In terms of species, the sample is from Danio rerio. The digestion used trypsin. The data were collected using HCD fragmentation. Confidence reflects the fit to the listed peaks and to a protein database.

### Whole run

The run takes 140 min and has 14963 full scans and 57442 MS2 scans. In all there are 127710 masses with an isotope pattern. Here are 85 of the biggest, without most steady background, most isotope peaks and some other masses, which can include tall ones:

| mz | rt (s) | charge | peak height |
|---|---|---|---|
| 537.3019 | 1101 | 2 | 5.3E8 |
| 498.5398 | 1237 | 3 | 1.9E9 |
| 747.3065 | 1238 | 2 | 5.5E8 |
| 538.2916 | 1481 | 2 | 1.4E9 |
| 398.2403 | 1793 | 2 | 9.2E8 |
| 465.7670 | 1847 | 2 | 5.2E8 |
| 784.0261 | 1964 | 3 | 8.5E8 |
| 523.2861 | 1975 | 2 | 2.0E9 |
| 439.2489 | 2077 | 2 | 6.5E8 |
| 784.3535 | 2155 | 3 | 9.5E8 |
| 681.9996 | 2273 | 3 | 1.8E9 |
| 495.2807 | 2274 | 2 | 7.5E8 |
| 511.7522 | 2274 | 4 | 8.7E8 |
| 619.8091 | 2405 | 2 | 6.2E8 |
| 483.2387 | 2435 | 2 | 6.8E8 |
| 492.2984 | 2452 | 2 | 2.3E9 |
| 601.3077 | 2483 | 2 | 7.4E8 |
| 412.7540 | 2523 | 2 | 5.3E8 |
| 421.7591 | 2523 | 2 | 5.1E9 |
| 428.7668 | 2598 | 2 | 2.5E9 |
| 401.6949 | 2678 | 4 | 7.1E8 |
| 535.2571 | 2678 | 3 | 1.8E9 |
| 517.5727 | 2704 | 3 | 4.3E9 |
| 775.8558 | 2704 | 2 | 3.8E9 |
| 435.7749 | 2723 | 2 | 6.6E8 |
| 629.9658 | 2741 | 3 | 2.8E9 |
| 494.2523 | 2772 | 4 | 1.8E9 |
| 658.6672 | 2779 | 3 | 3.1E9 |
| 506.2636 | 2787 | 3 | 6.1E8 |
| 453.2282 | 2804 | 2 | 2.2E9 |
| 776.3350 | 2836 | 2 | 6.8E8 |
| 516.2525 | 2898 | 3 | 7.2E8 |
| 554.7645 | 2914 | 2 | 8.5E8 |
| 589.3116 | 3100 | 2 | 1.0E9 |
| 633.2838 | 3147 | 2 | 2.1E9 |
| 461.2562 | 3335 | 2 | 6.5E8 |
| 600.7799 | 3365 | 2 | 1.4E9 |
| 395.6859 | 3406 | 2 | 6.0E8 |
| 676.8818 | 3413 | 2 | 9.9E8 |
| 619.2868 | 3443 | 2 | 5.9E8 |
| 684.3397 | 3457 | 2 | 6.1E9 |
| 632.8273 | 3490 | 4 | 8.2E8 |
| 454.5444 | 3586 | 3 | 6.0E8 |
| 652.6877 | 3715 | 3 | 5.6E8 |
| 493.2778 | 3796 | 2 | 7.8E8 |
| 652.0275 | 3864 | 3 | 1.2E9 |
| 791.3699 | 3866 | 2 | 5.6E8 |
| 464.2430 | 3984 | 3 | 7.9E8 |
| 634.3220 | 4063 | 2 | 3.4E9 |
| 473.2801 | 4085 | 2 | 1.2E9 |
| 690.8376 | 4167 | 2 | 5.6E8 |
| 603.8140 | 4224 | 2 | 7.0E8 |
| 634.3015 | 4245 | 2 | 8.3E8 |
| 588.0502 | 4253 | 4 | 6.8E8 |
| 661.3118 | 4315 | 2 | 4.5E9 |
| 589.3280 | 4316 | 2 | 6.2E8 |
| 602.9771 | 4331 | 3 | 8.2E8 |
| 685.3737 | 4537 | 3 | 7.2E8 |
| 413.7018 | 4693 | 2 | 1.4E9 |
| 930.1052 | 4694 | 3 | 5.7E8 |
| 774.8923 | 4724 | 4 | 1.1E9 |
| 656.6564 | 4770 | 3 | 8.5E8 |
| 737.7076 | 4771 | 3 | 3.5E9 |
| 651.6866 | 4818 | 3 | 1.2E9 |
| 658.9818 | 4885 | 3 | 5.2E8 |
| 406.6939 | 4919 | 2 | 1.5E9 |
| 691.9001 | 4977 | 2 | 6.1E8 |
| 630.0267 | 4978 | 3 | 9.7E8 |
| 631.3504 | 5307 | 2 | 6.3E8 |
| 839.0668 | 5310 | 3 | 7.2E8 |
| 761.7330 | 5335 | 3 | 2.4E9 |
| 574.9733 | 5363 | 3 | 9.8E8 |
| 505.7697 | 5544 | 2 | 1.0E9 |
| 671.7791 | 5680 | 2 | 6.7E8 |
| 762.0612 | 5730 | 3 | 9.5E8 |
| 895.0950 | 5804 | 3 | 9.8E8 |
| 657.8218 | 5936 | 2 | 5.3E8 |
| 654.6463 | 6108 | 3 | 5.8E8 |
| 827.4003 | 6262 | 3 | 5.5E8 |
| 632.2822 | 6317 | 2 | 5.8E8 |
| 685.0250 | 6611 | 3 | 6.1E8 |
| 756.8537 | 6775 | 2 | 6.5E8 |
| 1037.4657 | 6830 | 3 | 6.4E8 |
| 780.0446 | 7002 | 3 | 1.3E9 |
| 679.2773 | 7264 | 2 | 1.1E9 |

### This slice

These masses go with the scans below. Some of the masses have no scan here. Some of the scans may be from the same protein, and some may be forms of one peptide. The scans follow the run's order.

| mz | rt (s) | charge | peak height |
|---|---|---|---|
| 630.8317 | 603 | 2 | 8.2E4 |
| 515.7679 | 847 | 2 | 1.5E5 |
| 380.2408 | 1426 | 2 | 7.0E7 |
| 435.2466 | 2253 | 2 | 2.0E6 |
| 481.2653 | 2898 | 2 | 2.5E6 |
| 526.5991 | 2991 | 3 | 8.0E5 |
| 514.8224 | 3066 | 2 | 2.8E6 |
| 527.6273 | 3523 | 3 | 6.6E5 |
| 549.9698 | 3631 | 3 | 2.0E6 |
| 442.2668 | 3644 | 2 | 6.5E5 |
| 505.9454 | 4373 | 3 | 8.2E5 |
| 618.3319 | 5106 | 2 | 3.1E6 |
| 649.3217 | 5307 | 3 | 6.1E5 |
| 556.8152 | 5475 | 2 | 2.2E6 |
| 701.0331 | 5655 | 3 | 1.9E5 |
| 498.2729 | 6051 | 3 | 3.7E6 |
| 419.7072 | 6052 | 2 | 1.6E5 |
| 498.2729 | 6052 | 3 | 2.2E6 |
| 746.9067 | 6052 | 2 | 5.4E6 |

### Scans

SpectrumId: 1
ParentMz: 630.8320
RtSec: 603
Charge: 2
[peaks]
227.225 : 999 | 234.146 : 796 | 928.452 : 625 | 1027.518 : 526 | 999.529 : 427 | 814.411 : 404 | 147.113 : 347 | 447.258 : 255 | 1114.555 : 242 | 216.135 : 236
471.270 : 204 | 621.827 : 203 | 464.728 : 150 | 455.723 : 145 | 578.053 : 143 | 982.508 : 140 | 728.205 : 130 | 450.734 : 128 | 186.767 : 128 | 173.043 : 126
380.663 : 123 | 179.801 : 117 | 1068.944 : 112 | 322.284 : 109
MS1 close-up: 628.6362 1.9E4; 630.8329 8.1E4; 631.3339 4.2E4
Matches:
1. RKADEVDGGVSK: 90%
Peak identities:
147.113: y1
234.146: y2
447.258: y5
471.270: b4
814.411: b7
928.452: b9
464.728: b9^2
1027.518: b10
1114.555: b11
216.135: y2-18
455.723: b9-18^2
999.529: a10
621.827: precursor-18^2

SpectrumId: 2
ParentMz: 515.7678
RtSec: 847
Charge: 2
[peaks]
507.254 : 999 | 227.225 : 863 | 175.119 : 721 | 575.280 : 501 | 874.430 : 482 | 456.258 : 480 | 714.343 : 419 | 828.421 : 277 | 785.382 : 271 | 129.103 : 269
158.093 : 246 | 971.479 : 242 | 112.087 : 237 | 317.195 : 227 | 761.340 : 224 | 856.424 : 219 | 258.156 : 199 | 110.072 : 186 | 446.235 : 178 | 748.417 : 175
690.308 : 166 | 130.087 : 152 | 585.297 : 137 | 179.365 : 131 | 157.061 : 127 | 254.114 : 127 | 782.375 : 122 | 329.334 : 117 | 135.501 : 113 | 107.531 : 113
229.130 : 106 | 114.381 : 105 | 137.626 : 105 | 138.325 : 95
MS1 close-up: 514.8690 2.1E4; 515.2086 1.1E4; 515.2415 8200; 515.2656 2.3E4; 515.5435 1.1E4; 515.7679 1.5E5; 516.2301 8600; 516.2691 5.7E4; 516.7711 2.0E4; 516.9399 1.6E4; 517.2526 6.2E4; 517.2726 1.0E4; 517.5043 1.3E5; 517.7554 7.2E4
Matches:
1. RLADEEAAR: 99%
Peak identities:
175.119: y1
317.195: y3
446.235: y4
575.280: y5
690.308: y6
761.340: y7
874.430: y8
456.258: b4
585.297: b5
714.343: b6
785.382: b7
856.424: b8
158.093: y1-17
229.130: y2-17
828.421: a8
507.254: precursor-17^2
112.087: Imm-R-17

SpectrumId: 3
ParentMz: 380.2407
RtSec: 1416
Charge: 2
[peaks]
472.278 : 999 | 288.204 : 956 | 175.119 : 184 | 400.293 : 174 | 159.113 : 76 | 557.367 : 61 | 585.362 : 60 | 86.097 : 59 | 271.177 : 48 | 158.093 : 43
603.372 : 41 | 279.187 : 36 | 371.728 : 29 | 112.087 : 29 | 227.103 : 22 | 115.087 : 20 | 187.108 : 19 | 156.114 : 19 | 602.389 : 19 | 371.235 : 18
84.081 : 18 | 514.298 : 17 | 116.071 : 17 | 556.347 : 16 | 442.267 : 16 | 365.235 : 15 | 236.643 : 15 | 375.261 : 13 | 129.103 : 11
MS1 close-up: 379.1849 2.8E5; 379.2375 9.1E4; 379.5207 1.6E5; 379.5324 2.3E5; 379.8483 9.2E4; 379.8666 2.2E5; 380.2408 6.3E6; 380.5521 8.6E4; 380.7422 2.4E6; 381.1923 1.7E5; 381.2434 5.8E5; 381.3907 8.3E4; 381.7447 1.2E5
Matches: no reliable match

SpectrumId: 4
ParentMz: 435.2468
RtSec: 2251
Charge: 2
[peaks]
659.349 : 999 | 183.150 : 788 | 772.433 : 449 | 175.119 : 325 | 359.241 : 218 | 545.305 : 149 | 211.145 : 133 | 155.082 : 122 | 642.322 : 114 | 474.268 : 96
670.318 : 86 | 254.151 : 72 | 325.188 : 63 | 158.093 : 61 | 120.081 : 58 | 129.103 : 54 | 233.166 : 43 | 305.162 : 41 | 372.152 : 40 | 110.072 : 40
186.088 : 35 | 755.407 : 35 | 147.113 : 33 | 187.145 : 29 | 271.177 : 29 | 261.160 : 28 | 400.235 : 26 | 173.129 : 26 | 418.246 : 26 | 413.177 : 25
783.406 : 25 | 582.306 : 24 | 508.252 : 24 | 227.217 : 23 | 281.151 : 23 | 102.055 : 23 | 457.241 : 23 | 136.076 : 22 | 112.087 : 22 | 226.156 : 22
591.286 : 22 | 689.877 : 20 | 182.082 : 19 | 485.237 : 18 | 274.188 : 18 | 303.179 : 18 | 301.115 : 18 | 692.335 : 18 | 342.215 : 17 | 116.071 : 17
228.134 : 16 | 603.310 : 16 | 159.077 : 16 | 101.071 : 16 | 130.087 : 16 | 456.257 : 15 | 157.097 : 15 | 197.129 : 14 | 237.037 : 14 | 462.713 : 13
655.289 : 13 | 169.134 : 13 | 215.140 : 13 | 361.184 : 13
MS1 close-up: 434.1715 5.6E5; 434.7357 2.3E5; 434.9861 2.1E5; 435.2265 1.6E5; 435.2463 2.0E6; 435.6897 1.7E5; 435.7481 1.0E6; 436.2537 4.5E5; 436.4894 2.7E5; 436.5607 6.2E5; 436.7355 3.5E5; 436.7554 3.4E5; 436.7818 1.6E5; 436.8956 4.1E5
Matches:
1. PINADALR: 99%
Peak identities:
175.119: y1
359.241: y3
474.268: y4
545.305: y5
659.349: y6
772.433: y7
211.145: b2
325.188: b3
158.093: y1-17
271.177: y2-17
342.215: y3-17
456.257: y4-18
457.241: y4-17
642.322: y6-17
755.407: y7-17
183.150: a2
186.088: internal NA
228.134: internal IN
301.115: internal NAD
372.152: internal NADA
112.087: Imm-R-17

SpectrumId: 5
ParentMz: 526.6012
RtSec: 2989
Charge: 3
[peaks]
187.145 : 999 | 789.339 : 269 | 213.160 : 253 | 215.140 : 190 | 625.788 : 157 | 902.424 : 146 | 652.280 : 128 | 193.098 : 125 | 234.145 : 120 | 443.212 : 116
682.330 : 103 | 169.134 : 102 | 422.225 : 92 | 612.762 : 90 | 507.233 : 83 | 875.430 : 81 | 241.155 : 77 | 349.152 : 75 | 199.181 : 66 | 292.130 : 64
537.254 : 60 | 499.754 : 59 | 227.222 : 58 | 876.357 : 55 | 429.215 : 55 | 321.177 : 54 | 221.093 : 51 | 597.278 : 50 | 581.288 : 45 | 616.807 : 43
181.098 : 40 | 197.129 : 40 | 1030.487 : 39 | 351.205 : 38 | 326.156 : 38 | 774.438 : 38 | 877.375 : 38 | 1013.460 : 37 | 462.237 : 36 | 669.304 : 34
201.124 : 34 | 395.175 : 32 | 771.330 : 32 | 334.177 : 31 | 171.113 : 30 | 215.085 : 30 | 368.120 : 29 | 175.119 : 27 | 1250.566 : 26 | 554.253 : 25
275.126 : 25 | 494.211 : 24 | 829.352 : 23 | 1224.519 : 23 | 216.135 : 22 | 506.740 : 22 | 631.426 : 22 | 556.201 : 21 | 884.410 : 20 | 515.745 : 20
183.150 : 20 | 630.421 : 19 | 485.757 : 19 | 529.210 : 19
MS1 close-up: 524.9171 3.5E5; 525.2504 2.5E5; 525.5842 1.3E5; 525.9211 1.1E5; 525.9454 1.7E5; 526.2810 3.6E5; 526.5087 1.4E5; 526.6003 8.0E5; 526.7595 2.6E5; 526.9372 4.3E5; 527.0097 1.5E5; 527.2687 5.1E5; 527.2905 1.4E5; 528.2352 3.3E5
Matches:
1. TLIGYQLHDDTSSK: 75%
2. anything else: 25%
Peak identities:
234.145: y2
321.177: y3
422.225: y4
537.254: y5
652.280: y6
789.339: y7
395.175: y7^2
902.424: y8
1030.487: y9
515.745: y9^2
597.278: y10^2
1250.566: y11
625.788: y11^2
682.330: y12^2
215.140: b2
216.135: y2-18
771.330: y7-18
884.410: y8-18
1013.460: y9-17
506.740: y9-18^2
507.233: y9-17^2
197.129: b2-18
187.145: a2
171.113: internal IG
193.098: internal GY-28
221.093: internal GY
292.130: internal YQ
334.177: internal IGY
349.152: internal GYQ
368.120: internal HDD
462.237: internal IGYQ

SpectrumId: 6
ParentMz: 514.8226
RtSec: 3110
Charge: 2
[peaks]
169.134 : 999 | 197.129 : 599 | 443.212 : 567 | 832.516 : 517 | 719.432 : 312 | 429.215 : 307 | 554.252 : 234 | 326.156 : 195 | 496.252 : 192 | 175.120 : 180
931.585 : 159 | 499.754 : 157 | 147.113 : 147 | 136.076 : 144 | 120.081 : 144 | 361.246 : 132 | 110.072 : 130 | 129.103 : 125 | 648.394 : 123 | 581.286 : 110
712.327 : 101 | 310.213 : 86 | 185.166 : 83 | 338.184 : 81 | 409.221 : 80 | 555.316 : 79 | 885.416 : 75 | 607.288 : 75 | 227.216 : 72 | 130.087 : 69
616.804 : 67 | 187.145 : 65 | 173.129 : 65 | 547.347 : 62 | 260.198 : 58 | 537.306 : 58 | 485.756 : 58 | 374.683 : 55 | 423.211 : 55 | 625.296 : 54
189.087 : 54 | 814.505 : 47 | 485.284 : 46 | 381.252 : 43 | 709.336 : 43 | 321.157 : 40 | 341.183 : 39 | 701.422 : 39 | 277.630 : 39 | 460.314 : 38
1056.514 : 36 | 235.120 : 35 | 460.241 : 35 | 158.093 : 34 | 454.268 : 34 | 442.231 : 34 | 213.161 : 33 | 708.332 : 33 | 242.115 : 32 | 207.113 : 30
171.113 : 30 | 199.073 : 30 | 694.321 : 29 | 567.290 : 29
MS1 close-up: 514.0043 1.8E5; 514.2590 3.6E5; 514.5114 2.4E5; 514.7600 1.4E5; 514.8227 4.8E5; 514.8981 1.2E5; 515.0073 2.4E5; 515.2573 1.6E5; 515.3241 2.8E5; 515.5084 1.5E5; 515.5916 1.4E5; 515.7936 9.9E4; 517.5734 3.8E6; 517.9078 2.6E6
Matches:
1. PVIATSVTIK: 99%
Peak identities:
147.113: y1
260.198: y2
361.246: y3
460.314: y4
547.347: y5
648.394: y6
719.432: y7
832.516: y8
931.585: y9
197.129: b2
310.213: b3
381.252: b4
129.103: y1-18
130.087: y1-17
701.422: y7-18
814.505: y8-18
169.134: a2
185.166: internal VI-28
189.087: internal TS
213.161: internal VI

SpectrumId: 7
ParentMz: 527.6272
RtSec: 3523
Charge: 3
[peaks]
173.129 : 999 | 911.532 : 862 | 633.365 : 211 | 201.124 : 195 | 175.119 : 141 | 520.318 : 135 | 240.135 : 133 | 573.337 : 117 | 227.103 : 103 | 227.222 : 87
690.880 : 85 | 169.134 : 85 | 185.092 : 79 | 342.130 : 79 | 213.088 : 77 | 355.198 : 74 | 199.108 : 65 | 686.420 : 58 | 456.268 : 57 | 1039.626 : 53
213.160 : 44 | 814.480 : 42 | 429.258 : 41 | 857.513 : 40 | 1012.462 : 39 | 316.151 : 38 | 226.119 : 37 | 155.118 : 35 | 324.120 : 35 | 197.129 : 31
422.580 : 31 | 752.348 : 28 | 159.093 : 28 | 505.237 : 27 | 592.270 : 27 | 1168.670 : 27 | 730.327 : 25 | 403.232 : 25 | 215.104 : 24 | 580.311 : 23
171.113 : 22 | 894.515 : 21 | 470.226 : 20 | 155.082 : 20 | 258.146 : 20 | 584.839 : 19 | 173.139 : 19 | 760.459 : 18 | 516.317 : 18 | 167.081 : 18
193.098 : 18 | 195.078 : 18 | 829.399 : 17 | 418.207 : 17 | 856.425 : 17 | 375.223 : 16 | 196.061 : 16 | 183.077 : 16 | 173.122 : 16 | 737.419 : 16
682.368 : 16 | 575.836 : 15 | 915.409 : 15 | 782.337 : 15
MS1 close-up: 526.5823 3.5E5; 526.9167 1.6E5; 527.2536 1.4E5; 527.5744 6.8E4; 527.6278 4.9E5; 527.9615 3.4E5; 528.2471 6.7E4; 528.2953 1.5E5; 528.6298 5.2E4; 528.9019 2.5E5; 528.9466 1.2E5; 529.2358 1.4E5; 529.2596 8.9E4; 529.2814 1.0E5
Matches:
1. TVDPEKPQLGLIDR: 99%
Peak identities:
175.119: y1
403.232: y3
516.317: y4
573.337: y5
686.420: y6
814.480: y7
911.532: y8
456.268: y8^2
1039.626: y9
520.318: y9^2
1168.670: y10
584.839: y10^2
633.365: y11^2
422.580: y11^3
690.880: y12^2
201.124: b2
316.151: b3
575.836: y10-18^2
682.368: y12-17^2
173.129: a2
171.113: internal LG
185.092: internal DP-28
199.108: internal PE-28
213.088: internal DP
215.104: internal VD
226.119: internal PQ
227.103: internal PE
240.135: internal EK-18
258.146: internal EK
324.120: internal DPE-18
342.130: internal DPE
355.198: internal PEK
470.226: internal DPEK
580.311: internal PEKPQ

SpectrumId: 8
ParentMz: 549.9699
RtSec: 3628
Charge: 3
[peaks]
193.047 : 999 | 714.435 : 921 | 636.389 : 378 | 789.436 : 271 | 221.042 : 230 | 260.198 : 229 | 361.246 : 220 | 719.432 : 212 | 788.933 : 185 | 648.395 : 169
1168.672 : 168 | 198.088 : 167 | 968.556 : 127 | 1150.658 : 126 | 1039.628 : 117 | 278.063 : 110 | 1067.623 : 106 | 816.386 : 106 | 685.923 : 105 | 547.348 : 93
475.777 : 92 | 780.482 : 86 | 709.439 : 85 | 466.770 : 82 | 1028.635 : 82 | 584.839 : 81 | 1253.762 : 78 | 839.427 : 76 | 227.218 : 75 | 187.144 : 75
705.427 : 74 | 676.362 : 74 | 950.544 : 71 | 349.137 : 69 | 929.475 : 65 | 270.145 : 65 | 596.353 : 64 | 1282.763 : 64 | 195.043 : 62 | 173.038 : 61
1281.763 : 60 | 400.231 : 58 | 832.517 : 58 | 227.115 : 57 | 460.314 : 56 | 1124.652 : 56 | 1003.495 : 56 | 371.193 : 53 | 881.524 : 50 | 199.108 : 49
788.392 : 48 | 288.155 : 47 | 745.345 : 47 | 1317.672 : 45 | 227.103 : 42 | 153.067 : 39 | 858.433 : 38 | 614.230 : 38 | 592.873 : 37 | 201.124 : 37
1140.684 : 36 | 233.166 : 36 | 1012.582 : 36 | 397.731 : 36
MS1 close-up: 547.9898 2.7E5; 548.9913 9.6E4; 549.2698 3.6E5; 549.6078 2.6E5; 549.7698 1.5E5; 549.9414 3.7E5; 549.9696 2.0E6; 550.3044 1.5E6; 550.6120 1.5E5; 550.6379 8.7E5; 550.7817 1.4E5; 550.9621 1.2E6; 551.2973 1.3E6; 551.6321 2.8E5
Compared with scan 6, this peptide measures about 619.26 Da heavier. Recurring here: that scan's y2, y3, y4, y5, y6, y7 and y8. Moved by the same mass: that scan's b2 to 816.386 (b8 here), b3 to 929.475 (b9 here).
Matches:
1. AC[+45.9877]GVSRPVIATSVTIK: 90%
Peak identities:
260.198: y2
361.246: y3
460.314: y4
547.348: y5
648.395: y6
719.432: y7
832.517: y8
1028.635: y10
592.873: y11^2
636.389: y12^2
685.923: y13^2
714.435: y14^2
788.933: y15^2
221.042: b2
278.063: b3
816.386: b8
929.475: b9
1253.762: y12-18
705.427: y14-18^2
193.047: a2
788.392: a8
201.124: internal VT
270.145: internal TSV-18
288.155: internal TSV
400.231: internal GVSR
789.436: y15^2+i

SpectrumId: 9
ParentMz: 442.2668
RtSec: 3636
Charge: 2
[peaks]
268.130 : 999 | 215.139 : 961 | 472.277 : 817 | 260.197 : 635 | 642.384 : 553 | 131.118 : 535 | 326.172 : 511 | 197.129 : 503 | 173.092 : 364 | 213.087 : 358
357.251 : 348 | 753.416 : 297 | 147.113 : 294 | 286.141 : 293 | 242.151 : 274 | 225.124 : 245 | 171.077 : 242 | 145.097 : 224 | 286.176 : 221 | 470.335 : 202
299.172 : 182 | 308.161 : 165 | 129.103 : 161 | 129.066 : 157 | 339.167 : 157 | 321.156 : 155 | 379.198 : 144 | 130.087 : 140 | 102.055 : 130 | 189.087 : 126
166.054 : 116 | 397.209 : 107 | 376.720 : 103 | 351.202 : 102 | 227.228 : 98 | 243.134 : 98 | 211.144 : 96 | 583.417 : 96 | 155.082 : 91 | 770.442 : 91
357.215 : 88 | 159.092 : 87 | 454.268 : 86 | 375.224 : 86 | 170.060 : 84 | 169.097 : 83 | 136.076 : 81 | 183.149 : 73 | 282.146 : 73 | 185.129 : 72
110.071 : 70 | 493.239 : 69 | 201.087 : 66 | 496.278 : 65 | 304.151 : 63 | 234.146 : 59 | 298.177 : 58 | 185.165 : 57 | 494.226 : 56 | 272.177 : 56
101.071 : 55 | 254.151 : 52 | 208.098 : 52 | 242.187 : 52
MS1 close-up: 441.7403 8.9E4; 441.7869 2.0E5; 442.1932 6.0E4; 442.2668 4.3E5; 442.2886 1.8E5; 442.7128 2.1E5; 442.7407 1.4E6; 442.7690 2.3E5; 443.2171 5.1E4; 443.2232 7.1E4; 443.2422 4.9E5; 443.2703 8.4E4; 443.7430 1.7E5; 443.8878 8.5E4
Matches:
1. LQGLPDLK: 99%
Peak identities:
147.113: y1
260.197: y2
375.224: y3
472.277: y4
642.384: y6
770.442: y7
242.151: b2
299.172: b3
129.103: y1-18
130.087: y1-17
242.187: y2-18
357.215: y3-18
454.268: y4-18
753.416: y7-17
376.720: y7-18^2
225.124: b2-17
282.146: b3-17
326.172: internal LPD
101.071: Imm-Q

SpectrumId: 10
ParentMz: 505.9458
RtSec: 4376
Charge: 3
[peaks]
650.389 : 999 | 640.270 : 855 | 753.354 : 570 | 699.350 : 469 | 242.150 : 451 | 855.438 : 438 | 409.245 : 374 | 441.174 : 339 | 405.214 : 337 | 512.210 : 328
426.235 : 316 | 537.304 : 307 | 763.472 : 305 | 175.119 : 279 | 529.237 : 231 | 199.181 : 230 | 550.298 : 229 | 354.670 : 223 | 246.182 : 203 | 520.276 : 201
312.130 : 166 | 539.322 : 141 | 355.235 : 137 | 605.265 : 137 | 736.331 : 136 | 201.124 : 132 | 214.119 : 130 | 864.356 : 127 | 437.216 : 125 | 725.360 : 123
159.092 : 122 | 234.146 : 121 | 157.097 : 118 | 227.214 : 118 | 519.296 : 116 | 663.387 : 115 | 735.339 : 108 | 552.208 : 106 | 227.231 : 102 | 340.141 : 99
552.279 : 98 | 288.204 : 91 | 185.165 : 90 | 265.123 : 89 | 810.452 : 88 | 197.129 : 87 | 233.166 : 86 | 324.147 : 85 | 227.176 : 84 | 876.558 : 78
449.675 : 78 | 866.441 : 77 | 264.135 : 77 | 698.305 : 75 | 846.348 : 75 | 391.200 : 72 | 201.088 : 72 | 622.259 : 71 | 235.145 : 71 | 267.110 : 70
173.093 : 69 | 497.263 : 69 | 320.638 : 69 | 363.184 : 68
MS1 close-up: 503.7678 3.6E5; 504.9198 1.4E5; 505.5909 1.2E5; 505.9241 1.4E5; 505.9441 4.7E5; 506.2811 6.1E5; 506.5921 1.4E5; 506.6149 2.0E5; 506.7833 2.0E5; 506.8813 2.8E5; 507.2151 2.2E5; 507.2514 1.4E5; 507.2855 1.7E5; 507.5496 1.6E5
Matches:
1. SSHEAQLILQYVK: 99%
Peak identities:
246.182: y2
409.245: y3
537.304: y4
650.389: y5
763.472: y6
876.558: y7
312.130: b3
441.174: b4
512.210: b5
640.270: b6
320.638: b6^2
753.354: b7
866.441: b8
519.296: y4-18
520.276: y4-17
622.259: b6-18
735.339: b7-18
736.331: b7-17
725.360: a7
173.093: internal EA-28
199.181: internal LI-28
201.088: internal EA
227.176: internal LI
242.150: internal QL
267.110: internal HE
355.235: internal QLI
391.200: internal QYV
405.214: internal LQY

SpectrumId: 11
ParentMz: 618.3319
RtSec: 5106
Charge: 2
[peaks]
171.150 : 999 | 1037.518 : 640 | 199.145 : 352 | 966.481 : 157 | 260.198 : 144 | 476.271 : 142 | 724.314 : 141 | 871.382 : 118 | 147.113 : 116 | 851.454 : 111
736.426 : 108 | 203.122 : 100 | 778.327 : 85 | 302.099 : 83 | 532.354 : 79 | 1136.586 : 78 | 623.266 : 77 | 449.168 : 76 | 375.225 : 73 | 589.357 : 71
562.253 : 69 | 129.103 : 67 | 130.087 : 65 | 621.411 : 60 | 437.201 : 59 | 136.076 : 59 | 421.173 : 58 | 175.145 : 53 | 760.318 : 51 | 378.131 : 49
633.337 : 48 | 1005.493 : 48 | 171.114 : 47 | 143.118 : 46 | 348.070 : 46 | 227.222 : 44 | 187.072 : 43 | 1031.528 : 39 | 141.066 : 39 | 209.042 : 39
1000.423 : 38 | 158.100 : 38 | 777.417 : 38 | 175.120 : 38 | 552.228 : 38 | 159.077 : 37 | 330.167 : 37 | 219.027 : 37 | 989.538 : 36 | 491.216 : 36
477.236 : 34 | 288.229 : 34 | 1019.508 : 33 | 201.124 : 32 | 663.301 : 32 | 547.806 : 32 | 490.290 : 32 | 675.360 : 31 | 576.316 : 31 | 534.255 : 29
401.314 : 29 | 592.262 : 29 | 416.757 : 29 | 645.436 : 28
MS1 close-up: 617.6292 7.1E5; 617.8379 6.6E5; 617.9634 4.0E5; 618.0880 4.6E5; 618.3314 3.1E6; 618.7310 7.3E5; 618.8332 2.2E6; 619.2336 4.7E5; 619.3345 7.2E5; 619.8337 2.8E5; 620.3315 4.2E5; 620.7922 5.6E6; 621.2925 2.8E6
Matches:
1. VVADDFLTDIK: 99%
Peak identities:
147.113: y1
260.198: y2
375.225: y3
476.271: y4
589.357: y5
736.426: y6
851.454: y7
966.481: y8
1037.518: y9
1136.586: y10
199.145: b2
129.103: y1-18
130.087: y1-17
1019.508: y9-18
171.150: a2
143.118: internal VA-28
159.077: internal AD-28
171.114: internal VA
187.072: internal AD
302.099: internal ADD
330.167: internal LTD
378.131: internal DDF
449.168: internal ADDF
477.236: internal DFLT
491.216: internal DDFL

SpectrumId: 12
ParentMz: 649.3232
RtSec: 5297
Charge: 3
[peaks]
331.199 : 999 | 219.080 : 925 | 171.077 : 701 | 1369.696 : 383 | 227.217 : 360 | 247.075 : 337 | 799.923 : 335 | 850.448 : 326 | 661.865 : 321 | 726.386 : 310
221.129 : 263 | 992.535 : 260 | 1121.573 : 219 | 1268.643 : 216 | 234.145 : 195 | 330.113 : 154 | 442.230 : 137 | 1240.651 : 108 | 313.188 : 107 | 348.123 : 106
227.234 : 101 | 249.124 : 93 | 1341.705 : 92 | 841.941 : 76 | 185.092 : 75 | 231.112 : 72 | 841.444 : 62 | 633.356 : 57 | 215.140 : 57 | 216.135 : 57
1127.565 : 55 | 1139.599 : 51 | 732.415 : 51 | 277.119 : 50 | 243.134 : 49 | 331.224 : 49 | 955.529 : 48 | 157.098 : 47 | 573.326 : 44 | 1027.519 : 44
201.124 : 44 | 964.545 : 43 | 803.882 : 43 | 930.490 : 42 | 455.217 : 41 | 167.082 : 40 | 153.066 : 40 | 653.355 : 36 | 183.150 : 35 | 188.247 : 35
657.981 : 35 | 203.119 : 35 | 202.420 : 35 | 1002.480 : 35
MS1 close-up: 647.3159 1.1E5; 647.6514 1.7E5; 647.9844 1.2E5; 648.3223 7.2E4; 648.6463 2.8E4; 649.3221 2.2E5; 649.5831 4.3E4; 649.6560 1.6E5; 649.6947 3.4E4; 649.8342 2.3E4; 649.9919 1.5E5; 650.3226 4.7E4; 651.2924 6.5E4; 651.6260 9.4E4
Matches:
1. DMTFEGGPRPWVLEPSK: 99%
Peak identities:
234.145: y2
331.199: y3
573.326: y5
955.529: y8
633.356: y11^2
661.865: y12^2
726.386: y13^2
799.923: y14^2
850.448: y15^2
247.075: b2
348.123: b3
216.135: y2-18
313.188: y3-18
157.098: y3-18^2
442.230: y4-18
841.444: y7-17
653.355: y12-17^2
841.941: y15-17^2
330.113: b3-18
219.080: a2
167.082: internal PS-18
185.092: internal PS
215.140: internal LE-28
221.129: internal TF-28
231.112: internal TF-18
243.134: internal LE
249.124: internal TF
277.119: internal FE

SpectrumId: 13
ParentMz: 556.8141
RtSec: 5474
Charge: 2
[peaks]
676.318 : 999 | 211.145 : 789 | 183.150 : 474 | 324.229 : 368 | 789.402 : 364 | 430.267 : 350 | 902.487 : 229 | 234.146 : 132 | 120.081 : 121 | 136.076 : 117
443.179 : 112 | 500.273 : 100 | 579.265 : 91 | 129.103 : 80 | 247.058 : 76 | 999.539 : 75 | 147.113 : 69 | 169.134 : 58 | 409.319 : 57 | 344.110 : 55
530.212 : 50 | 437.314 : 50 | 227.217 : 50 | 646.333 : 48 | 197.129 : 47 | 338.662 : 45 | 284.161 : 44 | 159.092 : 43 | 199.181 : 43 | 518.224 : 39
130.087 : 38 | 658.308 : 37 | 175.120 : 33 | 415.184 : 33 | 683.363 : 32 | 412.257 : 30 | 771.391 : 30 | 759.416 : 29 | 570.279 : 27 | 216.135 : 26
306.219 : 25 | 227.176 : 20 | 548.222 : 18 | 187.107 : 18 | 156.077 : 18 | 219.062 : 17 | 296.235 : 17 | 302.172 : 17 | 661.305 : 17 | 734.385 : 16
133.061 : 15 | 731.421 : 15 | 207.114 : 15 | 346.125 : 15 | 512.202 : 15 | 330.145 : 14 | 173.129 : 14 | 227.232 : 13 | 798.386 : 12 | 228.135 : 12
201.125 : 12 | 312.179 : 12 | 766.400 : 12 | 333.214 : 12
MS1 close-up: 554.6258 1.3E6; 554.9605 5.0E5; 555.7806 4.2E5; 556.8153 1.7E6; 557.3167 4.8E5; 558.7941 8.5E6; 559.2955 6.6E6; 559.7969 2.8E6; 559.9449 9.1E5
Matches:
1. LPLLPC[+45.9877]PVSK: 90%
Peak identities:
147.113: y1
234.146: y2
333.214: y3
430.267: y4
579.265: y5
676.318: y6
338.662: y6^2
789.402: y7
902.487: y8
999.539: y9
500.273: y9^2
211.145: b2
324.229: b3
437.314: b4
683.363: b6
129.103: y1-18
130.087: y1-17
216.135: y2-18
412.257: y4-18
658.308: y6-18
330.145: y6-17^2
771.391: y7-18
306.219: b3-18
183.150: a2
296.235: a3
409.319: a4
169.134: internal PV-28
187.107: internal VS
197.129: internal PV
199.181: internal LL-28
219.062: internal PC[+45.9877]-28
227.176: internal LL
247.058: internal PC[+45.9877]
284.161: internal PVS
344.110: internal PC[+45.9877]P
346.125: internal C[+45.9877]PV
443.179: internal PC[+45.9877]PV
530.212: internal PC[+45.9877]PVS
570.279: internal PLLPC[+45.9877]

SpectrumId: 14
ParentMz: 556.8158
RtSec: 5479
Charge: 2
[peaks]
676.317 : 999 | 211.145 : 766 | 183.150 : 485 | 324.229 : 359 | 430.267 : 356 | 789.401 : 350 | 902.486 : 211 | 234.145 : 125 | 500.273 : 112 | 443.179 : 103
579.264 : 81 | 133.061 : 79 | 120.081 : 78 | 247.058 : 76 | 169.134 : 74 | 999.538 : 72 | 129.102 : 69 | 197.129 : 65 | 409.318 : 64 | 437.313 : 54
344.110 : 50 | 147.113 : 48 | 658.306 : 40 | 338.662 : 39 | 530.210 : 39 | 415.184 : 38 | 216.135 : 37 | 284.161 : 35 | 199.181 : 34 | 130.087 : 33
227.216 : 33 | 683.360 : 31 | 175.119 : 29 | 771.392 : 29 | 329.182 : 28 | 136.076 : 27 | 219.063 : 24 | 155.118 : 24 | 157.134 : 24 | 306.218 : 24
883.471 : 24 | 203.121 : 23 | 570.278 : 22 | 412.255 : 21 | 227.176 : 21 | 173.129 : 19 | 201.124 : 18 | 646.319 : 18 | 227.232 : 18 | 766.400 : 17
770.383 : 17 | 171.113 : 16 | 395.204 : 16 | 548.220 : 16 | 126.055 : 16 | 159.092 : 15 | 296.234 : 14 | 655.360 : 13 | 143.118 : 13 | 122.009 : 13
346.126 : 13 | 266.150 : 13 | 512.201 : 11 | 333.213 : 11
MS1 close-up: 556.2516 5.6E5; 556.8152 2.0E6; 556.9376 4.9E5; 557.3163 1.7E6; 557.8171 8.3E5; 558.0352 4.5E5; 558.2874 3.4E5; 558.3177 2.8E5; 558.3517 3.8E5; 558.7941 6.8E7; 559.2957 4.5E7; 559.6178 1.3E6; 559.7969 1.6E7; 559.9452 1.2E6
Same precursor as scan 13 and at about the same time. Shared peaks include that scan's y4, y5, y6, y6^2, y7, y8, y9 and y9^2.
Matches:
1. LPLLPC[+45.9877]PVSK: 90%
Peak identities:
147.113: y1
234.145: y2
333.213: y3
430.267: y4
579.264: y5
676.317: y6
338.662: y6^2
789.401: y7
395.204: y7^2
902.486: y8
999.538: y9
500.273: y9^2
211.145: b2
324.229: b3
437.313: b4
683.360: b6
129.102: y1-18
130.087: y1-17
216.135: y2-18
412.255: y4-18
658.306: y6-18
771.392: y7-18
306.218: b3-18
183.150: a2
296.234: a3
409.318: a4
169.134: internal PV-28
197.129: internal PV
199.181: internal LL-28
219.063: internal PC[+45.9877]-28
227.176: internal LL
247.058: internal PC[+45.9877]
266.150: internal PVS-18
284.161: internal PVS
344.110: internal PC[+45.9877]P
346.126: internal C[+45.9877]PV
443.179: internal PC[+45.9877]PV
530.210: internal PC[+45.9877]PVS
570.278: internal PLLPC[+45.9877]

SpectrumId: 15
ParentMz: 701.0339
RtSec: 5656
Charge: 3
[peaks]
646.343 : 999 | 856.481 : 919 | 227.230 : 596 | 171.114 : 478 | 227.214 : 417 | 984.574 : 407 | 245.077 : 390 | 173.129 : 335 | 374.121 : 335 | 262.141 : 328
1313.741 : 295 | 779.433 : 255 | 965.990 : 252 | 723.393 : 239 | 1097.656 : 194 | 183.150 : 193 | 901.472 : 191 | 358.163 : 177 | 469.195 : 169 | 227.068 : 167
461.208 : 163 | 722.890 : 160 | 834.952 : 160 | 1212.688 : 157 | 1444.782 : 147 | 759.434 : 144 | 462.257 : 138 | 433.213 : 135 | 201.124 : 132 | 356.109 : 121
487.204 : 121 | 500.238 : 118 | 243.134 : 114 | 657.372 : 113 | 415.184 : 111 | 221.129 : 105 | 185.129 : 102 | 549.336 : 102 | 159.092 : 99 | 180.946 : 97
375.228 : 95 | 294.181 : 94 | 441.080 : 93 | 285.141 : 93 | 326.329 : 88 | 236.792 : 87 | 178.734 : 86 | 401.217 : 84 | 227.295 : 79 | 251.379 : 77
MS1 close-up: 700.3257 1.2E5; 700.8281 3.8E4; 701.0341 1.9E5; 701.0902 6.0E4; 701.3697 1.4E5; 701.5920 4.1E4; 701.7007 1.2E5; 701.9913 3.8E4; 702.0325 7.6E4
Matches: no peptide assigned

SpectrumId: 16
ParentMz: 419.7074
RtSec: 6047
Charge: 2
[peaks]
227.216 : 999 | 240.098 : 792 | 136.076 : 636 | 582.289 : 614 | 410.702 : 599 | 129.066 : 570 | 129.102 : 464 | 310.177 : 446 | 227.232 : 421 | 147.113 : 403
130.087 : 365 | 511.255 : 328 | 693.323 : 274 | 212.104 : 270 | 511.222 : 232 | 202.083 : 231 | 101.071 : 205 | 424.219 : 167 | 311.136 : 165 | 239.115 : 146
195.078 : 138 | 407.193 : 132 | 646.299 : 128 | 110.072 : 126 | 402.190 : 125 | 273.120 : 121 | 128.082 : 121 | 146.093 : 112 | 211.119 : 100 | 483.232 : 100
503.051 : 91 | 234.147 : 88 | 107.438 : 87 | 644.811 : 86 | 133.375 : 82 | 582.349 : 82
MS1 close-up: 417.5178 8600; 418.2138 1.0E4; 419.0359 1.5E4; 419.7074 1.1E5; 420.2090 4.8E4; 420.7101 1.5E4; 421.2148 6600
Matches:
1. QQASNYK: 99%
Peak identities:
147.113: y1
310.177: y2
424.219: y3
511.255: y4
582.289: y5
129.102: y1-18
130.087: y1-17
407.193: y3-17
693.323: y6-17
239.115: b2-18
240.098: b2-17
311.136: b3-17
511.222: b5-18
101.071: a1
410.702: precursor-18^2
202.083: internal SN
273.120: internal ASN
136.076: Imm-Y

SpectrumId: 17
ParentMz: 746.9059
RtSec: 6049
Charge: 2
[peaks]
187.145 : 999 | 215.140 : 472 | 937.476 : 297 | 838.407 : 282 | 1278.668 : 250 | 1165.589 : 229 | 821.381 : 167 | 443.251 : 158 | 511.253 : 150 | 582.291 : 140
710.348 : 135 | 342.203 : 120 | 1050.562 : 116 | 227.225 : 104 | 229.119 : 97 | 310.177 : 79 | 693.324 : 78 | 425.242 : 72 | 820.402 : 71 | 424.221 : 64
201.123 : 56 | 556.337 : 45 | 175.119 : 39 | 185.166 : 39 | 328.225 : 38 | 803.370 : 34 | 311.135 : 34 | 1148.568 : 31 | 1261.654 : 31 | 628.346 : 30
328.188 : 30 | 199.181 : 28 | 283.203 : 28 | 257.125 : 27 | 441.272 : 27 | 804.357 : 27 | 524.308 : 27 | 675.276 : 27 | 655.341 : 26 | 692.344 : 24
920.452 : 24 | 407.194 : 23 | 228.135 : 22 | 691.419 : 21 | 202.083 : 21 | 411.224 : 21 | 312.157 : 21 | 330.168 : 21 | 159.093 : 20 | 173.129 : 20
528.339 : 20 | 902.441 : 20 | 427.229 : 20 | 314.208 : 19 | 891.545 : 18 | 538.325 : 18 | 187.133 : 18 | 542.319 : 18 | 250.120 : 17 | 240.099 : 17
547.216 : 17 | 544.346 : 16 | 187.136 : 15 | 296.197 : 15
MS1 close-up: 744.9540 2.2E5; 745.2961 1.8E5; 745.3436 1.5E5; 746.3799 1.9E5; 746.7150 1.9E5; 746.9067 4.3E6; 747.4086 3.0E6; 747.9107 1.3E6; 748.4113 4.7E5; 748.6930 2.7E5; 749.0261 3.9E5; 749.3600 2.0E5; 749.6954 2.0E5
Against scan 16, this peptide measures about 654.40 Da heavier. The two peak together, so the shorter may have broken off the longer in the ion source. Shared peaks include scan 16's y2, y3, y4 and y5.
Matches:
1. TILDLVQQASNYK: 99%
Peak identities:
310.177: y2
424.221: y3
511.253: y4
582.291: y5
710.348: y6
838.407: y7
937.476: y8
1050.562: y9
1165.589: y10
1278.668: y11
215.140: b2
328.225: b3
443.251: b4
556.337: b5
407.194: y3-17
692.344: y6-18
693.324: y6-17
820.402: y7-18
821.381: y7-17
920.452: y8-17
1148.568: y10-17
1261.654: y11-17
425.242: b4-18
538.325: b5-18
187.145: a2
528.339: a5
201.123: internal LD-28
202.083: internal SN
228.135: internal VQ
229.119: internal LD
257.125: internal QQ
328.188: internal DLV
342.203: internal ILD
427.229: internal VQQA
441.272: internal LDLV

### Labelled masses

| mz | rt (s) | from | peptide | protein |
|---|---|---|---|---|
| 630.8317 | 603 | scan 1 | RKADEVDGGVSK | parp1 |
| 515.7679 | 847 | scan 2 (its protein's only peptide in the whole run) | RLADEEAAR | ezrb (rests on one peptide) |
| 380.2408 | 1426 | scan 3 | no label | - |
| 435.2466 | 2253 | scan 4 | PINADALR | npl |
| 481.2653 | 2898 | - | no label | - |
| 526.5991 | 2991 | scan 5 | TLIGYQLHDDTSSK (uncertain) | - |
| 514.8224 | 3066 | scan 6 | PVIATSVTIK | snu13b |
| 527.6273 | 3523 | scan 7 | TVDPEKPQLGLIDR | parp1 |
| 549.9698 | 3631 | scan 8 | AC[+45.9877]GVSRPVIATSVTIK | snu13b |
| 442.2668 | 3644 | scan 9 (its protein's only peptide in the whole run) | LQGLPDLK | lratb.1 (rests on one peptide) |
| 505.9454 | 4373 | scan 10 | SSHEAQLILQYVK | parp1 |
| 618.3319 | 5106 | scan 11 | VVADDFLTDIK | parp1 |
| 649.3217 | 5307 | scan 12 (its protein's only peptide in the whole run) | DMTFEGGPRPWVLEPSK | nup210 (rests on one peptide) |
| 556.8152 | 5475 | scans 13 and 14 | LPLLPC[+45.9877]PVSK | npl |
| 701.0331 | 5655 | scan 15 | no label | - |
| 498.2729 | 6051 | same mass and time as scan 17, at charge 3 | TILDLVQQASNYK | snu13b |
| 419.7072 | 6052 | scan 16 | QQASNYK | snu13b |
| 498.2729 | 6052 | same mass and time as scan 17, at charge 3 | TILDLVQQASNYK | snu13b |
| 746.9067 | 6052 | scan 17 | TILDLVQQASNYK | snu13b |

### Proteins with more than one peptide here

- Scans 1, 7, 10 and 11: 4 peptides of Poly [ADP-ribose] polymerase 1 (parp1, Q5RHR0). These scans cover residues 143-156, 208-219, 453-463 and 806-818 of its 1013 residues.
- Scans 4, 13 and 14: 2 peptides of N-acetylneuraminate lyase (npl, Q6NYR8). These scans cover residues 118-125 and 283-292 of its 307 residues.
- Scans 6, 8, 16 and 17: 4 peptides of NHP2-like protein 1 (snu13b, Q7ZV23). These scans cover residues 21-33 and 92-107 of its 128 residues.